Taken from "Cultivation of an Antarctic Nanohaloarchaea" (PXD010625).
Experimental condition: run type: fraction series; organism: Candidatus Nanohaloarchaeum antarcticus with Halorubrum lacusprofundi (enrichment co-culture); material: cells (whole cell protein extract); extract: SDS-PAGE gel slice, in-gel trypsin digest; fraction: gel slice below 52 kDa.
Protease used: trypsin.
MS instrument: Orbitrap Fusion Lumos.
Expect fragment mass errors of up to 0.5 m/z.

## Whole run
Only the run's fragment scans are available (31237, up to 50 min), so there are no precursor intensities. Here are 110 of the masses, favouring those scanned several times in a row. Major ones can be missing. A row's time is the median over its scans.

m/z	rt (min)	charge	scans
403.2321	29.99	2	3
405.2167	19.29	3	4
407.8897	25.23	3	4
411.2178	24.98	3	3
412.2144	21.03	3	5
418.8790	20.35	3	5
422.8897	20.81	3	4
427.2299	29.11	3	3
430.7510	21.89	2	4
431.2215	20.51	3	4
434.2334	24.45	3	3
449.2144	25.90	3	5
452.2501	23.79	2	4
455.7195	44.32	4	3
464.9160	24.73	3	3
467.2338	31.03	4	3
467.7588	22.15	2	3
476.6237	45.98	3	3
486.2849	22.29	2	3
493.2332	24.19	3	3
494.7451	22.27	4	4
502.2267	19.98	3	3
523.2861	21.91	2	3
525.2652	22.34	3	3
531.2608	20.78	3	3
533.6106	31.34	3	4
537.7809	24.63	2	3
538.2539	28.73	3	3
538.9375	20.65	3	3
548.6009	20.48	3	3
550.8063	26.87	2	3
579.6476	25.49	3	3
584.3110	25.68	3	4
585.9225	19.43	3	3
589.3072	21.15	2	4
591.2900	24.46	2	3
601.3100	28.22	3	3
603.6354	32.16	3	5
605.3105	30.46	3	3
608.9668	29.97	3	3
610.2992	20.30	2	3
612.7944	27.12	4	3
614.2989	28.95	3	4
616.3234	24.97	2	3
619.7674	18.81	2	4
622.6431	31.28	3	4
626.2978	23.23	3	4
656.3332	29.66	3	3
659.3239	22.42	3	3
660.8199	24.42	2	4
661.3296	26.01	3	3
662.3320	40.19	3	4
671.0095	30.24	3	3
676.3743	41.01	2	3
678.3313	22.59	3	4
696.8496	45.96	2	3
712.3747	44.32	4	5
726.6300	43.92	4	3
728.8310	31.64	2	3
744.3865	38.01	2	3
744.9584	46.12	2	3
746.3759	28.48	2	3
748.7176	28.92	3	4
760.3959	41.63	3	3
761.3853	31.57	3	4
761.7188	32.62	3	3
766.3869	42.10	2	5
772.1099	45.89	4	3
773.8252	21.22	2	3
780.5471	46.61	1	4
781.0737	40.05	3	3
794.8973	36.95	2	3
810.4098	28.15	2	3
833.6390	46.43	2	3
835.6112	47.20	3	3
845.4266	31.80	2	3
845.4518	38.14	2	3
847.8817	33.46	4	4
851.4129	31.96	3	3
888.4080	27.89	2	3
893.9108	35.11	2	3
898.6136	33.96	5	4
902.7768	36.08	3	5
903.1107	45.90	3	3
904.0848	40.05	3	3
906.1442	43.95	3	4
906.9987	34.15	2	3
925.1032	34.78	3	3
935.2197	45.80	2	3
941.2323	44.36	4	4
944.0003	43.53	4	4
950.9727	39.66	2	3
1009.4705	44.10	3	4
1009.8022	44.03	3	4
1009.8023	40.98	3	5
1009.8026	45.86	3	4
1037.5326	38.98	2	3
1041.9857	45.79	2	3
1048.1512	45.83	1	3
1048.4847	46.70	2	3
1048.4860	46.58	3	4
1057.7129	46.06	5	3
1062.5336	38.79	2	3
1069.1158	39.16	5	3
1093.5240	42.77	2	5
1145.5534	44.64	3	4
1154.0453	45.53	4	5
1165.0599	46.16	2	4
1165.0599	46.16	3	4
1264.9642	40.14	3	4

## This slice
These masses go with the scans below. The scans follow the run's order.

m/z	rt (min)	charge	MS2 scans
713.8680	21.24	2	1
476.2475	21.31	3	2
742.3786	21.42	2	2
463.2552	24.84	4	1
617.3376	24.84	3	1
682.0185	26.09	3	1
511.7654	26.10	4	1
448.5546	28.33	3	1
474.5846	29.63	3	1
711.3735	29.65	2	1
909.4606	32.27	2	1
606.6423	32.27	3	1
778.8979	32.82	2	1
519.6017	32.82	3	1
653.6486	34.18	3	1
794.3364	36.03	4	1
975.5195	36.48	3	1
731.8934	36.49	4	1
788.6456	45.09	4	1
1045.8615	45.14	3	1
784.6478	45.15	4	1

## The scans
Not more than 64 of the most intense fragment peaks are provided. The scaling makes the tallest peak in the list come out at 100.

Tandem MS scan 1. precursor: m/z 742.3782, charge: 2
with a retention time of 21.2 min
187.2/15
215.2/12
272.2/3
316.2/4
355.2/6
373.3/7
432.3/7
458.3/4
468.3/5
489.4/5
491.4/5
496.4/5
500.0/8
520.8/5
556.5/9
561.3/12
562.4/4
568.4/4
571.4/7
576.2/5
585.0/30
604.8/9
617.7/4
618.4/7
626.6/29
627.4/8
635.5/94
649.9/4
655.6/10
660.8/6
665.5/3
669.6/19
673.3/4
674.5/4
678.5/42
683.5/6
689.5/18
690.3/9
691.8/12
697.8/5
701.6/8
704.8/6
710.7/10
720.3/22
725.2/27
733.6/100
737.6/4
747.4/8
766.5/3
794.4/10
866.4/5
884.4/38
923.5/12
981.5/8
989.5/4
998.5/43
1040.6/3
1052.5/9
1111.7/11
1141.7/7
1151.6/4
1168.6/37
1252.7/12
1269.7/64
Potential peptides:
1. TLTGLNH[Carbamidomethyl]EEREK (65%)
2. TLTGLNHE[Carbamidomethyl]EREK (5%)
Ion assignments (best match): 187.2 a2; 215.2 b2; 316.2 b3; 355.2 b4-H2O; 373.3 b4; 432.3 y3; 458.3 a5; 468.3 b5-H2O; 500.0 y7(2+); 556.5 y8(2+); 561.3 y4; 562.4 y4+i; 585.0 y9(2+); 604.8 b10(2+); 635.5 y10(2+); 669.6 b11(2+); 673.3 y5-NH3; 690.3 y5; 691.8 y11(2+); 733.6 precursor-H2O(2+); 766.5 a7; 794.4 b7; 866.4 y6-H2O; 884.4 y6; 923.5 b8; 981.5 y7-NH3; 998.5 y7; 1052.5 b9; 1111.7 y8; 1151.6 y9-NH3; 1168.6 y9; 1252.7 y10-NH3; 1269.7 y10

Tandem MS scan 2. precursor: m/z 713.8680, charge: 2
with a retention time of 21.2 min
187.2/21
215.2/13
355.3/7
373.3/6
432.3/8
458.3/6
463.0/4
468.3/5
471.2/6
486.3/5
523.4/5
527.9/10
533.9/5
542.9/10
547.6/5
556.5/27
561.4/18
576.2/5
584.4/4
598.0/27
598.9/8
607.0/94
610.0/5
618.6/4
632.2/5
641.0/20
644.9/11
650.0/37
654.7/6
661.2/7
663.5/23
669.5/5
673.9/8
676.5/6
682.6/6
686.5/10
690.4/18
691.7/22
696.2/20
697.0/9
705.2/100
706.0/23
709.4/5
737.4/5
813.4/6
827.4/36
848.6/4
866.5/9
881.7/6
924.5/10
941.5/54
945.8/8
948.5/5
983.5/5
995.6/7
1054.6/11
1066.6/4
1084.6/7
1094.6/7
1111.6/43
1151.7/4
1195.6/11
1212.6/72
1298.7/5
Potential peptides:
1. TLTGLNHEEREK (99%)
Ion assignments: 187.2 a2; 215.2 b2; 355.3 b4-H2O; 373.3 b4; 432.3 y3; 458.3 a5; 468.3 b5-H2O; 471.2 y7(2+); 486.3 b5; 527.9 y8(2+); 556.5 y9(2+); 561.4 y4; 598.0 y10-H2O(2+); 607.0 y10(2+); 641.0 b11(2+); 663.5 y11(2+); 690.4 y5; 705.2 precursor-H2O(2+); 709.4 a7; 737.4 b7; 827.4 y6; 848.6 b8-H2O; 866.5 b8; 924.5 y7-NH3; 941.5 y7; 995.6 b9; 1054.6 y8; 1094.6 y9-NH3; 1111.6 y9; 1151.7 b10; 1195.6 y10-NH3; 1212.6 y10

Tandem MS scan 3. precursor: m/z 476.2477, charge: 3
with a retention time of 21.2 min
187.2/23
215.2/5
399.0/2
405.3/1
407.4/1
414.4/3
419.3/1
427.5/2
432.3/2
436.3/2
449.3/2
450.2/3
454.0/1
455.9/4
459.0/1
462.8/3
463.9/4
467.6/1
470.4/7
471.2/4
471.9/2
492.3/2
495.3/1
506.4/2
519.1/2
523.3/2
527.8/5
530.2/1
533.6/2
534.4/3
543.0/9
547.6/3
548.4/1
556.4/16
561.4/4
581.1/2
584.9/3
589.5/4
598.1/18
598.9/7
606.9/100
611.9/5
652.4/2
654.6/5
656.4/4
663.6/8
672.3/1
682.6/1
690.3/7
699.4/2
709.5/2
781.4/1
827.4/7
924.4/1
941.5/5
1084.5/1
Same neutral mass as scan 2, in a different charge state and at about the same time. The peaks in common include scan 2's y4, y5, y6, y7, y8(2+), y9(2+), y10(2+) and y11(2+).
Potential peptides:
1. TLTGLNHEEREK (99%)
Ion assignments: 187.2 a2; 215.2 b2; 414.4 y6(2+); 470.4 precursor-H2O(3+); 527.8 y8(2+); 556.4 y9(2+); 561.4 y4; 598.1 y10-H2O(2+) or y10-NH3(2+); 606.9 y10(2+); 663.6 y11(2+); 690.3 y5; 827.4 y6; 941.5 y7

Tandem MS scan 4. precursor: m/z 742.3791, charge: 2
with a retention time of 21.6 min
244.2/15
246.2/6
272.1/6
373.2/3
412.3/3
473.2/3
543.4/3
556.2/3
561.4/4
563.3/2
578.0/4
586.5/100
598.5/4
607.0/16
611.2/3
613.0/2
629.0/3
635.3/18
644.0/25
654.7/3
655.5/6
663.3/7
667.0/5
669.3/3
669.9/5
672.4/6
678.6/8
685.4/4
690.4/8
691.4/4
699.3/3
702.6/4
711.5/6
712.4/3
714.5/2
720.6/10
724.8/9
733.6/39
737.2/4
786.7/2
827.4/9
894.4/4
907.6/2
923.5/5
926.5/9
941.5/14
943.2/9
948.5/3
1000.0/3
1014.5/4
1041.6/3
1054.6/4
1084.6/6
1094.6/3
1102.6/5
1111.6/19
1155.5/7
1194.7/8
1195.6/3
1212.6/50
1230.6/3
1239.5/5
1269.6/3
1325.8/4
Relative to scan 2, the neutral mass is about 57.02 Da heavier. Shared peaks include scan 2's y4, y5, y6, y7, y8, y9, y10 and y10(2+). Moved by the same mass: scan 2's b2 to 272.1, b5 to 543.4.
Potential peptides:
1. [Carbamidomethyl]-TLTGLNHEEREK (75%)
Ion assignments: 244.2 a2; 272.1 b2; 373.2 b3; 412.3 b4-H2O; 543.4 b5; 561.4 y4; 607.0 y10(2+); 672.4 y5-H2O; 690.4 y5; 691.4 y5+i; 733.6 precursor-H2O(2+); 827.4 y6; 941.5 y7; 1054.6 y8; 1094.6 y9-NH3; 1111.6 y9; 1194.7 y10-H2O; 1212.6 y10; 1325.8 y11

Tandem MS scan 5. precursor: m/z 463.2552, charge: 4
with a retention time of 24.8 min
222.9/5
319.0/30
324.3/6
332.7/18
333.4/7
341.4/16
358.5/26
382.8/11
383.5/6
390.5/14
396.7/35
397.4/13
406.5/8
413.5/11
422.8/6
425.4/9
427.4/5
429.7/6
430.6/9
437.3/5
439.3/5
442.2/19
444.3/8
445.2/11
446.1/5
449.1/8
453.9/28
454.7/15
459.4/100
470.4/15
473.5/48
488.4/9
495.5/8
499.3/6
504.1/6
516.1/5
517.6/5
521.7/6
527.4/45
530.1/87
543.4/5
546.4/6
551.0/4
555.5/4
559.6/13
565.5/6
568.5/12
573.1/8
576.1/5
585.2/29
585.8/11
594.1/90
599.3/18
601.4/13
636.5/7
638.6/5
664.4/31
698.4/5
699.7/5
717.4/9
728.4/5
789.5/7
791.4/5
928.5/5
Potential peptides:
1. RIAEGHQITEVGDRLR (99%)
Ion assignments: 324.3 b3-NH3; 332.7 b6(2+); 358.5 y6(2+); 422.8 y7(2+); 427.4 y3-NH3; 444.3 y3; 470.4 b4; 473.5 y8(2+); 527.4 b5; 530.1 y9(2+); 568.5 b10(2+); 594.1 y10(2+); 599.3 y5-NH3; 664.4 b6

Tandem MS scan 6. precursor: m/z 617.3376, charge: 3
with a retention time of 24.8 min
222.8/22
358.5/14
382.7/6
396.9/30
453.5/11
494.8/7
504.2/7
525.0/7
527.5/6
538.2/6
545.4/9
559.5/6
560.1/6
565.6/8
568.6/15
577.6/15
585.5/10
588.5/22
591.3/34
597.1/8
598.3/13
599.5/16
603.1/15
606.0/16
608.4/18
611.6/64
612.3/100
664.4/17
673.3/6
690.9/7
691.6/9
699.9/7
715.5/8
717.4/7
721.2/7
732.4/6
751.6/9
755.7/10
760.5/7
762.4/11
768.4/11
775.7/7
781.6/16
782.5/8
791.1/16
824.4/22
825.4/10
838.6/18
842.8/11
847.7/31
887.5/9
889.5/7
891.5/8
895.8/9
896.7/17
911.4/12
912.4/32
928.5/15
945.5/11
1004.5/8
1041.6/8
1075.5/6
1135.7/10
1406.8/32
Same neutral mass as scan 5, in a different charge state and at about the same time. Recurring here: scan 5's b5, b6, b10(2+) and y6(2+).
Potential peptides:
1. RIAEGHQITEVGDRLR (99%)
Ion assignments: 222.8 y3(2+); 358.5 y6(2+); 396.9 b7(2+); 453.5 b8(2+); 494.8 b9-H2O(2+); 527.5 b5; 565.6 y15(3+); 568.6 b10(2+); 598.3 y5-H2O; 611.6 precursor-H2O(3+); 664.4 b6; 690.9 y12(2+); 715.5 y6; 755.7 y13(2+); 791.1 y14(2+); 838.6 b15(2+) or y15-H2O(2+); 847.7 y15(2+); 887.5 b8-H2O; 945.5 y8; 1041.6 y9-NH3; 1135.7 b10; 1406.8 b13

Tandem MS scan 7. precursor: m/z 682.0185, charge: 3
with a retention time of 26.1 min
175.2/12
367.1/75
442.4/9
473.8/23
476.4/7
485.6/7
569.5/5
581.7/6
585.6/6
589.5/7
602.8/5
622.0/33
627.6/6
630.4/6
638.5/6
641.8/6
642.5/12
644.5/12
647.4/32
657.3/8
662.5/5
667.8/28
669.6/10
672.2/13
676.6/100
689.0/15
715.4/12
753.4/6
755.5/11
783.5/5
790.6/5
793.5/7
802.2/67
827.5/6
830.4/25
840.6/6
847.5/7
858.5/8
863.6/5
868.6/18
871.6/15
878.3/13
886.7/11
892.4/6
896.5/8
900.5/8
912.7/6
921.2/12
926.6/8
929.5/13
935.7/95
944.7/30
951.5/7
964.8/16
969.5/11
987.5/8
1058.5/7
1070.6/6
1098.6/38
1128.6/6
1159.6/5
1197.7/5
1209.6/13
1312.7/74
Potential peptides:
1. VSVRPESITEVDANTRDR (99%)
Ion assignments: 175.2 y1; 442.4 b4; 473.8 y8(2+); 476.4 b9-H2O(2+); 485.6 b9(2+); 644.5 y5-NH3; 657.3 b12(2+); 689.0 y12(2+); 715.4 y6-NH3; 753.4 y13(2+); 755.5 b7; 802.2 y14(2+); 830.4 y7-NH3; 840.6 a8; 847.5 y7; 868.6 b8; 878.3 b16(2+); 926.6 b17-H2O(2+); 929.5 y16(2+) or y8-NH3; 935.7 b17(2+); 951.5 b9-H2O; 969.5 b9; 1058.5 y9-NH3; 1098.6 b10; 1159.6 y10-NH3; 1197.7 b11; 1312.7 b12

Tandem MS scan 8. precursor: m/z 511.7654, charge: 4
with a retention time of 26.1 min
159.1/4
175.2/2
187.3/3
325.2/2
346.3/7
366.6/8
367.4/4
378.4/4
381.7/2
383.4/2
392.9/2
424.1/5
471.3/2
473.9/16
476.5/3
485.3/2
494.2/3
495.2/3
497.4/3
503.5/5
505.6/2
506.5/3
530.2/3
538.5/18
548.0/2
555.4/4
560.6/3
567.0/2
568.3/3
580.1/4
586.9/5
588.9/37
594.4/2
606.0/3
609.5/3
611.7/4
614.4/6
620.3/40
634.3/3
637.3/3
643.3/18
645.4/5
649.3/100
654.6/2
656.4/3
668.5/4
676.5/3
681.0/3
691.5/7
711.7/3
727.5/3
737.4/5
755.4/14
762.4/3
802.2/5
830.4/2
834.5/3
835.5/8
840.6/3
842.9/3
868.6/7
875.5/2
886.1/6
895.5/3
Same neutral mass as scan 7, at another charge and at about the same time. Recurring here: that scan's b7, b8, y1 and y8(2+).
Potential peptides:
1. VSVRPESITEVDANTRDR (99%)
Ion assignments: 175.2 y1; 187.3 b2; 366.6 y6(2+); 473.9 y8(2+); 538.5 y9(2+); 588.9 y10(2+); 620.3 y16(3+); 643.3 y5-H2O or y17-H2O(3+); 649.3 y17(3+); 668.5 b6; 755.4 b7; 868.6 b8

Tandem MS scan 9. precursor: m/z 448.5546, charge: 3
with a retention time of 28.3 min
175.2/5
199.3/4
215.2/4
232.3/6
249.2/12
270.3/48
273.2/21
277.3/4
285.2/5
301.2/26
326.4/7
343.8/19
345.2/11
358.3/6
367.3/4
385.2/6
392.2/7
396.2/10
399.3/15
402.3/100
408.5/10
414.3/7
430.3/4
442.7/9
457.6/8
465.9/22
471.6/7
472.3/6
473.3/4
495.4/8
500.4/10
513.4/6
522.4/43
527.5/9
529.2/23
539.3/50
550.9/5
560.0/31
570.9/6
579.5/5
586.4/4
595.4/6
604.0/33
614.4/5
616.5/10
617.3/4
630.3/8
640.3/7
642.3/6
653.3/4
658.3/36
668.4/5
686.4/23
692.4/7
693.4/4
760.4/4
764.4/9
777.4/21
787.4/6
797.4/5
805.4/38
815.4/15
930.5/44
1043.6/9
Potential peptides:
1. HYLDEFHGIGR (99%)
Ion assignments: 175.2 y1; 215.2 y2-NH3; 232.3 y2; 270.3 y5(2+); 273.2 a2; 301.2 b2; 343.8 y6(2+); 345.2 y3; 385.2 y4-NH3; 396.2 b3-H2O; 399.3 y7-H2O(2+); 402.3 y4; 408.5 y7(2+); 414.3 b3; 442.7 precursor-H2O(3+); 465.9 y8(2+); 500.4 b8(2+); 522.4 y9(2+); 529.2 b4; 539.3 y5; 604.0 y10(2+); 640.3 b5-H2O; 658.3 b5; 686.4 y6; 787.4 b6-H2O; 797.4 y7-H2O; 805.4 b6; 815.4 y7; 930.5 y8; 1043.6 y9

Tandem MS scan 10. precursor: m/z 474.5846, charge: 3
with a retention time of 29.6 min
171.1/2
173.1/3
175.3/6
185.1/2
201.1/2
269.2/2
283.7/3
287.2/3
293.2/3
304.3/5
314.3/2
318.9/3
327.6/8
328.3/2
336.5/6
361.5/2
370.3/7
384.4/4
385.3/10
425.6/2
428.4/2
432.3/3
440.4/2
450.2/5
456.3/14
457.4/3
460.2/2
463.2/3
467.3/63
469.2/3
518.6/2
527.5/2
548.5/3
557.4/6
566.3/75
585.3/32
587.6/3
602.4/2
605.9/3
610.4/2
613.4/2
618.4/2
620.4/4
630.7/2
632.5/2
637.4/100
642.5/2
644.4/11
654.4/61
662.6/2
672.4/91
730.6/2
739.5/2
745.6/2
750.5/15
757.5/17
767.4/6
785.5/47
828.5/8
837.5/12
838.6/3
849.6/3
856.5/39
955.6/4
Potential peptides:
1. RLDAESLAVYER (99%)
Ion assignments: 175.3 y1; 283.7 y4(2+); 293.2 b5(2+); 304.3 y2; 327.6 b6-H2O(2+); 385.3 b3; 456.3 b4; 457.4 b4+i; 467.3 y3; 557.4 a5; 566.3 y4; 585.3 b5; 637.4 y5; 644.4 a6; 654.4 b6-H2O; 672.4 b6; 750.5 y6; 757.5 a7; 767.4 b7-H2O; 785.5 b7; 828.5 a8; 837.5 y7; 838.6 y7+i; 856.5 b8; 955.6 b9

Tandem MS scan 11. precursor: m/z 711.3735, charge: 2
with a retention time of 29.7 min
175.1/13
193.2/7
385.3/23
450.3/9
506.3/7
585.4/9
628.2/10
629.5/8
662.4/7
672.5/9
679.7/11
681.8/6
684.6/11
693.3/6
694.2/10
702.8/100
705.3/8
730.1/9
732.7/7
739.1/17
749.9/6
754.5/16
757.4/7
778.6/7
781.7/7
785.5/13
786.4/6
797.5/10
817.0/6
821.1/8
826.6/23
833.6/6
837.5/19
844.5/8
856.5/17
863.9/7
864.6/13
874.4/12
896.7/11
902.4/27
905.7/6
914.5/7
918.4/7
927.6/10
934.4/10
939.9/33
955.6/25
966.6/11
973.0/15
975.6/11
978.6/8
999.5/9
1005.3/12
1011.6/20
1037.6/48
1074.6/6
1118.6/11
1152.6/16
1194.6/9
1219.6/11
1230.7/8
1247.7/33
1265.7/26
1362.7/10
Same neutral mass as scan 10, in a different charge state and at about the same time. Shared peaks include that scan's b3, b5, b6, b7, b8, b9, y1 and y7.
Potential peptides:
1. RLDAESLAVYER (99%)
Ion assignments: 175.1 y1; 385.3 b3; 450.3 y3-NH3; 585.4 b5; 672.5 b6; 702.8 precursor-H2O(2+); 757.4 a7; 785.5 b7; 786.4 b7+i; 837.5 y7; 856.5 b8; 927.6 a9; 955.6 b9; 966.6 y8; 1037.6 y9; 1118.6 b10; 1152.6 y10; 1219.6 a11; 1230.7 b11-NH3; 1247.7 b11; 1265.7 y11

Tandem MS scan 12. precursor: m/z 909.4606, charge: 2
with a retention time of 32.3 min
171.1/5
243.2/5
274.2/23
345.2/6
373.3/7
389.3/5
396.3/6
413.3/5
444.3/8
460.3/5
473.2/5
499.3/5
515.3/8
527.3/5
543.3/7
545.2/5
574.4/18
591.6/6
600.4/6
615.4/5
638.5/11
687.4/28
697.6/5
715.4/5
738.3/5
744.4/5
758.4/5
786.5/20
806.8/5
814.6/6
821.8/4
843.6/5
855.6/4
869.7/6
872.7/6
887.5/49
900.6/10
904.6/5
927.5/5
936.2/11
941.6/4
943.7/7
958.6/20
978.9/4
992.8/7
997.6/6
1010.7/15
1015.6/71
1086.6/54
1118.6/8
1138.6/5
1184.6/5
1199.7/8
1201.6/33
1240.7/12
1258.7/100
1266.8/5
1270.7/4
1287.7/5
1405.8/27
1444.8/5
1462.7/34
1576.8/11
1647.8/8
Potential peptides:
1. AVANGFGDAGATVINADVR (99%)
Ion assignments: 171.1 b2; 274.2 y2; 389.3 y3; 396.3 b5-NH3; 413.3 b5; 460.3 y4; 499.3 y10-H2O(2+); 543.3 b6-NH3; 574.4 y5; 600.4 b7-NH3; 687.4 y6; 715.4 b8-NH3; 786.5 y7; 869.7 y8-H2O; 887.5 y8; 900.6 precursor-H2O(2+); 941.6 y9-NH3; 958.6 y9; 997.6 y10-H2O; 1015.6 y10; 1086.6 y11; 1184.6 y12-NH3; 1201.6 y12; 1240.7 y13-H2O; 1258.7 y13; 1405.8 y14; 1444.8 y15-H2O; 1462.7 y15; 1576.8 y16; 1647.8 y17

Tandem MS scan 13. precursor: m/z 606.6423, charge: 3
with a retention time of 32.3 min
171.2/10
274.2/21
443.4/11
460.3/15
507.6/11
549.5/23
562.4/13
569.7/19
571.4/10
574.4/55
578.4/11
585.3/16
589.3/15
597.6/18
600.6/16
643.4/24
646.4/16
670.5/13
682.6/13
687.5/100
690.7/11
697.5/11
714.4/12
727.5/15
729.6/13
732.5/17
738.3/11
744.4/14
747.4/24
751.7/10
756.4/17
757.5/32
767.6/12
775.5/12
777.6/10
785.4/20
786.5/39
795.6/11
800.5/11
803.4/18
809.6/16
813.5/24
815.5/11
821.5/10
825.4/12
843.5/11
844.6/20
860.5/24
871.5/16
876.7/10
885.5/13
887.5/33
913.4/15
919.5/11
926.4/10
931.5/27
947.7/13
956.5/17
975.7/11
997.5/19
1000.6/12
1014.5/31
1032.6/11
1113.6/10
Same neutral mass as scan 12, in a different charge state and at about the same time. Recurring here: scan 12's b2, y2, y4, y5, y6, y7 and y8.
Potential peptides:
1. AVANGFGDAGATVINADVR (99%)
Ion assignments: 171.2 b2; 274.2 y2; 460.3 y4; 574.4 y5; 670.5 y6-NH3; 687.5 y6; 714.4 b8-H2O; 785.4 b9-H2O; 786.5 y7; 803.4 b9; 813.5 b18-H2O(2+); 860.5 b10; 887.5 y8; 913.4 b11-H2O; 931.5 b11; 1014.5 b12-H2O; 1032.6 b12; 1113.6 b13-H2O

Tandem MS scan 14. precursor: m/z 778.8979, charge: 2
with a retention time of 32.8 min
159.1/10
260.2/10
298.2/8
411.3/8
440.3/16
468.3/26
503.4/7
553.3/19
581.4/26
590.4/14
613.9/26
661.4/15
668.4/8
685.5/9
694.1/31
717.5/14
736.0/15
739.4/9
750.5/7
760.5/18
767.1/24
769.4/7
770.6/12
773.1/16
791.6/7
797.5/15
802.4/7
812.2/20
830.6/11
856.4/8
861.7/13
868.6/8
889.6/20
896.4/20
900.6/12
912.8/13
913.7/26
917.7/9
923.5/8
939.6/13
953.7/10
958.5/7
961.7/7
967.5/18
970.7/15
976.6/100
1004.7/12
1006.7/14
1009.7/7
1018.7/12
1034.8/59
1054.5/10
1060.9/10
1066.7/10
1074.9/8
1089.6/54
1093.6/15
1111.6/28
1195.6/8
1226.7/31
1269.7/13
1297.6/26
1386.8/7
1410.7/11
Potential peptides:
1. GLC[Carbamidomethyl]HISEVASGWIK (99%)
Ion assignments: 159.1 imm. W; 260.2 y2; 440.3 a4; 468.3 b4; 503.4 y4; 553.3 a5; 581.4 b5; 590.4 y5; 613.9 y11(2+); 661.4 y6; 668.4 b6; 694.1 y12(2+); 750.5 y13(2+); 760.5 y7; 769.4 a7; 797.5 b7; 868.6 a8; 889.6 y8; 896.4 b8; 958.5 y9-H2O; 967.5 b9; 976.6 y9; 1054.5 b10; 1089.6 y10; 1093.6 b11-H2O; 1111.6 b11; 1226.7 y11; 1269.7 a12; 1297.6 b12; 1386.8 y12; 1410.7 b13

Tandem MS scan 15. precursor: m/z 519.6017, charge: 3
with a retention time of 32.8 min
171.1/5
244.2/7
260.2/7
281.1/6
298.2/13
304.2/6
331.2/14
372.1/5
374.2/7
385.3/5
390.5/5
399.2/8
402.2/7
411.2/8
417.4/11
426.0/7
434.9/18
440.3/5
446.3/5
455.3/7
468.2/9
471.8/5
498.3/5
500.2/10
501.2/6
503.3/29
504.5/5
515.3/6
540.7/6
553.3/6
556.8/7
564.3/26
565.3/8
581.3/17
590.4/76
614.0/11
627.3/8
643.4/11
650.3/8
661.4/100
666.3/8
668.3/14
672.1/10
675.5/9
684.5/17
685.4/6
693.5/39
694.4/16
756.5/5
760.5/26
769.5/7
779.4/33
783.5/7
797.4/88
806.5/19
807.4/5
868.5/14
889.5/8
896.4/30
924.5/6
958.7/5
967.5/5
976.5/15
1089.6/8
The same neutral mass as scan 14, in a different charge state and at about the same time. The peaks in common include that scan's y4, y5, y6, y7, y8, y9, y10 and y11(2+).
Potential peptides:
1. GLC[Carbamidomethyl]HISEVASGWIK (99%)
Ion assignments: 171.1 b2; 260.2 y2; 331.2 b3; 399.2 b7(2+); 446.3 y3; 468.2 b4; 503.3 y4; 504.5 y4+i; 553.3 a5; 581.3 b5; 590.4 y5; 614.0 y11(2+); 643.4 y6-H2O; 650.3 b6-H2O; 661.4 y6; 668.3 b6; 693.5 y12(2+); 760.5 y7; 779.4 b7-H2O; 797.4 b7; 889.5 y8; 896.4 b8; 967.5 b9; 976.5 y9; 1089.6 y10

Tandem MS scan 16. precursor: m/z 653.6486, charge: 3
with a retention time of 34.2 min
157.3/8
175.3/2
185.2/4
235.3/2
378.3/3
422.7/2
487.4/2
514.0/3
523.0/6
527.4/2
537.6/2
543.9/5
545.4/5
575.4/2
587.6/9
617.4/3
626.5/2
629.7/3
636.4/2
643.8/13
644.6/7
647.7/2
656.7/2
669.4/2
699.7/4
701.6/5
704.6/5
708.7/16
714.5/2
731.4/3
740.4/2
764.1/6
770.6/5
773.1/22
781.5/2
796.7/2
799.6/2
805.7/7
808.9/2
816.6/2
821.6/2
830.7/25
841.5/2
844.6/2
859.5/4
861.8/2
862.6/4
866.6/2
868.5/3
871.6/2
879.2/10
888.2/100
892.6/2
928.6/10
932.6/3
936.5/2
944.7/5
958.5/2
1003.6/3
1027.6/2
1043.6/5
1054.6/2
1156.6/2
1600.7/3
Potential peptides:
1. ALDDEELEAELADVRDR (99%)
Ion assignments: 157.3 a2 or y1-H2O; 185.2 b2; 514.0 y9-H2O(2+); 523.0 y9(2+); 527.4 y4-H2O; 545.4 y4; 587.6 y10(2+); 643.8 y11(2+); 647.7 precursor-H2O(3+); 708.7 y12(2+); 731.4 y6; 764.1 y13-H2O(2+); 773.1 y13(2+); 821.6 y14-H2O(2+); 830.7 y14(2+); 844.6 y7; 879.2 y15-H2O(2+); 888.2 y15(2+); 944.7 y16(2+)

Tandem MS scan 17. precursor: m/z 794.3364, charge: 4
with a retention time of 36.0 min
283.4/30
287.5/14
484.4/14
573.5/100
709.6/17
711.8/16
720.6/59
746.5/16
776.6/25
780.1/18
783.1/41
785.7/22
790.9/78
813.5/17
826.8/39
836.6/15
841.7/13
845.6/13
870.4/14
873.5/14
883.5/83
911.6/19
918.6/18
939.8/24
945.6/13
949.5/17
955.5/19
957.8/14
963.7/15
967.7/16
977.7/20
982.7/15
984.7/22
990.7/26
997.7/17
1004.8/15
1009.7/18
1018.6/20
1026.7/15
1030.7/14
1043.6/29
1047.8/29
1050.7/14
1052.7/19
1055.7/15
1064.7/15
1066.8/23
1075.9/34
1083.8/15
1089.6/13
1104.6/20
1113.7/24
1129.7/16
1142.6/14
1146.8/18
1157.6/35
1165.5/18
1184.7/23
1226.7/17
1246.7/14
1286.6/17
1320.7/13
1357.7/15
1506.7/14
Potential peptides:
1. YFDDEMNEHFFKDVAENC[Carbamidomethyl]YFPATER (90%)
Ion assignments: 283.4 a2; 287.5 y5(2+); 573.5 y5; 720.6 y6; 841.7 y14-H2O(2+); 883.5 y7; 997.7 y16(2+); 1004.8 y24(3+); 1009.7 b16(2+); 1043.6 y8; 1066.8 b17(2+); 1146.8 b18(2+); 1157.6 y9; 1286.6 y10; 1357.7 y11

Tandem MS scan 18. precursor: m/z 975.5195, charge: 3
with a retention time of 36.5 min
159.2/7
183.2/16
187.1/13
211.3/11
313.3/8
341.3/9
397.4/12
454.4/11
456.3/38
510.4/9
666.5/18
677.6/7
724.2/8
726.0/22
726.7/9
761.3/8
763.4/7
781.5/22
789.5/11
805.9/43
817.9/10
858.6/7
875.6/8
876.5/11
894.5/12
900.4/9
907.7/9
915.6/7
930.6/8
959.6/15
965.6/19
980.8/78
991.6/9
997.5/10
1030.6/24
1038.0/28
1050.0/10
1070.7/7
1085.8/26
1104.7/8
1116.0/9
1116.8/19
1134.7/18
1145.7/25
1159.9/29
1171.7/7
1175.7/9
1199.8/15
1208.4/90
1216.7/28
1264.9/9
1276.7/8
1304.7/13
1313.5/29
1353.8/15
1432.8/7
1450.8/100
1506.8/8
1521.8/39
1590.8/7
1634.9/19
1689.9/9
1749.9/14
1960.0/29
Potential peptides:
1. SVIPLPSGVDPIDIAPHADAGITAYHAVK (99%)
Ion assignments: 187.1 b2; 397.4 b4; 454.4 y4; 510.4 b5; 666.5 a7; 677.6 y13(2+); 726.0 y14(2+); 761.3 y15(2+); 789.5 y7; 805.9 y24(3+); 817.9 y16(2+); 875.6 y17(2+); 959.6 y9; 965.6 b10; 980.8 y19(2+); 1030.6 y10; 1038.0 y20(2+); 1116.0 y22(2+); 1145.7 y11; 1159.9 y23(2+); 1175.7 b12; 1208.4 y24(2+); 1216.7 y12; 1264.9 y25(2+); 1313.5 y26(2+); 1353.8 y13; 1432.8 y14-H2O; 1450.8 y14; 1521.8 y15; 1634.9 y16; 1749.9 y17; 1960.0 y19

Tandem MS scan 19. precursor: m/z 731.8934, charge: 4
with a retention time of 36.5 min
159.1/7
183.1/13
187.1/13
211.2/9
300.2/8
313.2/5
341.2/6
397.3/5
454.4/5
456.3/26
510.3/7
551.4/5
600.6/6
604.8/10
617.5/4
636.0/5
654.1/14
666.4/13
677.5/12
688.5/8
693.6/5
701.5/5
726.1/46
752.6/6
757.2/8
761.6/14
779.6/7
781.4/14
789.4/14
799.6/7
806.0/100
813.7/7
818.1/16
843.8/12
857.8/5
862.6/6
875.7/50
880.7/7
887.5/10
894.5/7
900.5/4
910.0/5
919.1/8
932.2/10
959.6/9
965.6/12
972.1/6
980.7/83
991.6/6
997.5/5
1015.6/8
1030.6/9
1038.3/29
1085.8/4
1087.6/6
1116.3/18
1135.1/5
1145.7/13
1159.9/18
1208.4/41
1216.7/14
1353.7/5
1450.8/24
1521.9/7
Same neutral mass as scan 18, in a different charge state and at about the same time. The peaks in common include that scan's y16(2+), y17(2+), y19(2+), y20(2+), y22(2+), y23(2+), y24(2+) and y24(3+).
Potential peptides:
1. SVIPLPSGVDPIDIAPHADAGITAYHAVK (99%)
Ion assignments: 187.1 b2; 300.2 b3; 397.3 b4; 454.4 y4; 510.3 b5; 617.5 y5; 654.1 y19(3+); 666.4 a7; 677.5 y13(2+); 688.5 y6; 693.6 b14-H2O(2+); 726.1 y14(2+); 761.6 y15(2+); 789.4 y7; 806.0 y24(3+); 818.1 y16(2+); 843.8 y25(3+); 875.7 y17(2+); 932.2 y18(2+); 959.6 y9; 965.6 b10; 980.7 y19(2+); 1030.6 y10; 1038.3 y20(2+); 1087.6 y21(2+); 1116.3 y22(2+); 1145.7 y11; 1159.9 y23(2+); 1208.4 y24(2+); 1216.7 y12; 1353.7 y13; 1450.8 y14; 1521.9 y15

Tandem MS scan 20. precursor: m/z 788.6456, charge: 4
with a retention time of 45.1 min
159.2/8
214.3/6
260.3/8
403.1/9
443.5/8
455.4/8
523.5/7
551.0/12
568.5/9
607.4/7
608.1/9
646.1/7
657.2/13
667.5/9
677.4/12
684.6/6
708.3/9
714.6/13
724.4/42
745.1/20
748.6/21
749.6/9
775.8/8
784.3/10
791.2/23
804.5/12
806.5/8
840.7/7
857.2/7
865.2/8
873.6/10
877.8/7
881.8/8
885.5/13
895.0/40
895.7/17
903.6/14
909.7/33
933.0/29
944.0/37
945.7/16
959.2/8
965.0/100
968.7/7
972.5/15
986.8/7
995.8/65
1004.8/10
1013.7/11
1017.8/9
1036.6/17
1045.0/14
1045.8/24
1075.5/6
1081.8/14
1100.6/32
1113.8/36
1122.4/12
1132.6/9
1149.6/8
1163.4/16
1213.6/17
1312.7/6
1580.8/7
Potential peptides:
1. TGTPIDEIVHVTAGWFDVLGASHAGM[Oxidation]QAVR (99%)
Ion assignments: 260.3 b3; 443.5 y8(2+); 455.4 y4-H2O; 551.0 y11(2+); 607.4 y12(2+); 657.2 y13(2+); 677.4 y6; 714.6 y14(2+); 748.6 y7; 749.6 y7+i; 775.8 y22(3+); 784.3 precursor-H2O(4+); 885.5 y8; 895.0 y25(3+); 909.7 y17(2+); 965.0 y27(3+); 972.5 y9; 986.8 y19-H2O(2+); 995.8 y19(2+); 1017.8 y29(3+) or b19-H2O(2+); 1045.0 y20(2+); 1081.8 b21-H2O(2+); 1100.6 y11; 1113.8 y21(2+); 1163.4 y22(2+); 1213.6 y12; 1312.7 y13

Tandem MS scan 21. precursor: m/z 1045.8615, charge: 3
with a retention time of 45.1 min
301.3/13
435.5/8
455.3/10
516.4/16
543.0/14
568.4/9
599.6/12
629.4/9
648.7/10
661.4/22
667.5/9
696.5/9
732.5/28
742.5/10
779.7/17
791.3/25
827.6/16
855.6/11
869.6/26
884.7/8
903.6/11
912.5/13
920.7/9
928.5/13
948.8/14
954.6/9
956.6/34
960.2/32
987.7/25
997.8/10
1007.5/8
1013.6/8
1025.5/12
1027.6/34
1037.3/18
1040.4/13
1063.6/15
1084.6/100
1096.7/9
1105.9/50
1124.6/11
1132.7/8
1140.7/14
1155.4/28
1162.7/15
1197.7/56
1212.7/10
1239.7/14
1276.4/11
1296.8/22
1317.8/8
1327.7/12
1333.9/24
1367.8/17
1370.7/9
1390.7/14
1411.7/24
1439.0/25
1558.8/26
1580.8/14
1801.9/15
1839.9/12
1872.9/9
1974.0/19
Against scan 20, this peptide measures about 15.99 Da lighter. Shifted by that mass, divided by the ion's charge: that scan's y6 to 661.4, y7 to 732.5, y8 to 869.6, y8(2+) to 435.5, y9 to 956.6.
Potential peptides:
1. TGTPIDEIVHVTAGWFDVLGASHAGMQAVR (99%)
Ion assignments: 435.5 y8(2+); 455.3 y4-H2O; 543.0 y11(2+); 599.6 y12(2+); 661.4 y6; 696.5 b14(2+) or b7-H2O; 732.5 y7; 827.6 b8; 869.6 y8; 920.7 b17(2+); 956.6 y9; 987.7 y19(2+); 1027.6 y10; 1037.3 y20(2+); 1063.6 b10; 1084.6 y11; 1096.7 y21-H2O(2+); 1105.9 y21(2+); 1155.4 y22(2+); 1162.7 b11; 1197.7 y12; 1276.4 y24(2+); 1296.8 y13; 1333.9 y25(2+); 1390.7 y26(2+); 1411.7 y14; 1439.0 y27(2+); 1558.8 y15; 1801.9 y17; 1839.9 b17; 1872.9 y18; 1974.0 y19

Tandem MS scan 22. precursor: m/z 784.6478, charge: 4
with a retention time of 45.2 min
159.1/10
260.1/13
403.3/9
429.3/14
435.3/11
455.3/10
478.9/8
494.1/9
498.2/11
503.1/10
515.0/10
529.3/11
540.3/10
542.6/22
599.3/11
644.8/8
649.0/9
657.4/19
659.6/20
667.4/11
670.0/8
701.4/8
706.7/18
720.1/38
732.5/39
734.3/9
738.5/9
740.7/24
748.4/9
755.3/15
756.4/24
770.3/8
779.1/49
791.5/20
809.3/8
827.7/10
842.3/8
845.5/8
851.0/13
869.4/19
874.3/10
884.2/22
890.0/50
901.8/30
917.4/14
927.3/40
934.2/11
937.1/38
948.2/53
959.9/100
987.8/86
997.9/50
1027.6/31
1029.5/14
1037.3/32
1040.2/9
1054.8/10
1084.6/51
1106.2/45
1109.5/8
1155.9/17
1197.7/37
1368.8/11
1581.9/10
The same neutral mass as scan 21, in a different charge state and at about the same time. The peaks in common include scan 21's y8, y8(2+), y10, y11, y12, y12(2+), y19(2+) and y20(2+).
Potential peptides:
1. TGTPIDEIVHVTAGWFDVLGASHAGMQAVR (99%)
Ion assignments: 260.1 b3; 435.3 y8(2+); 478.9 y9(2+); 599.3 y12(2+); 649.0 y13(2+); 706.7 y14(2+); 732.5 y7; 809.3 b8-H2O; 869.4 y8; 901.8 y17(2+); 927.3 y26(3+); 937.1 y18(2+); 959.9 y27(3+); 987.8 y19(2+); 1027.6 y10; 1037.3 y20(2+); 1084.6 y11; 1197.7 y12

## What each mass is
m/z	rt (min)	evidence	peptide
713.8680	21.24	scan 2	TLTGLNHEEREK
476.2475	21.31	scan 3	TLTGLNHEEREK
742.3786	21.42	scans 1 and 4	[Carbamidomethyl]-TLTGLNHEEREK (uncertain)
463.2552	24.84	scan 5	RIAEGHQITEVGDRLR
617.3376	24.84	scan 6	RIAEGHQITEVGDRLR
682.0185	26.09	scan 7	VSVRPESITEVDANTRDR
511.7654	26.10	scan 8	VSVRPESITEVDANTRDR
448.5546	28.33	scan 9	HYLDEFHGIGR
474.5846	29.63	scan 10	RLDAESLAVYER
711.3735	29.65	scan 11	RLDAESLAVYER
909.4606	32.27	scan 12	AVANGFGDAGATVINADVR
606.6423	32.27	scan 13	AVANGFGDAGATVINADVR
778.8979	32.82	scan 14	GLC[Carbamidomethyl]HISEVASGWIK
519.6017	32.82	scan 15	GLC[Carbamidomethyl]HISEVASGWIK
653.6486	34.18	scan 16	ALDDEELEAELADVRDR
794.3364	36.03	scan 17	YFDDEMNEHFFKDVAENC[Carbamidomethyl]YFPATER
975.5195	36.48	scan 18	SVIPLPSGVDPIDIAPHADAGITAYHAVK
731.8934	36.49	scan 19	SVIPLPSGVDPIDIAPHADAGITAYHAVK
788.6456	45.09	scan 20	TGTPIDEIVHVTAGWFDVLGASHAGM[Oxidation]QAVR
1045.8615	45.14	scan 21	TGTPIDEIVHVTAGWFDVLGASHAGMQAVR
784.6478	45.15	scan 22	TGTPIDEIVHVTAGWFDVLGASHAGMQAVR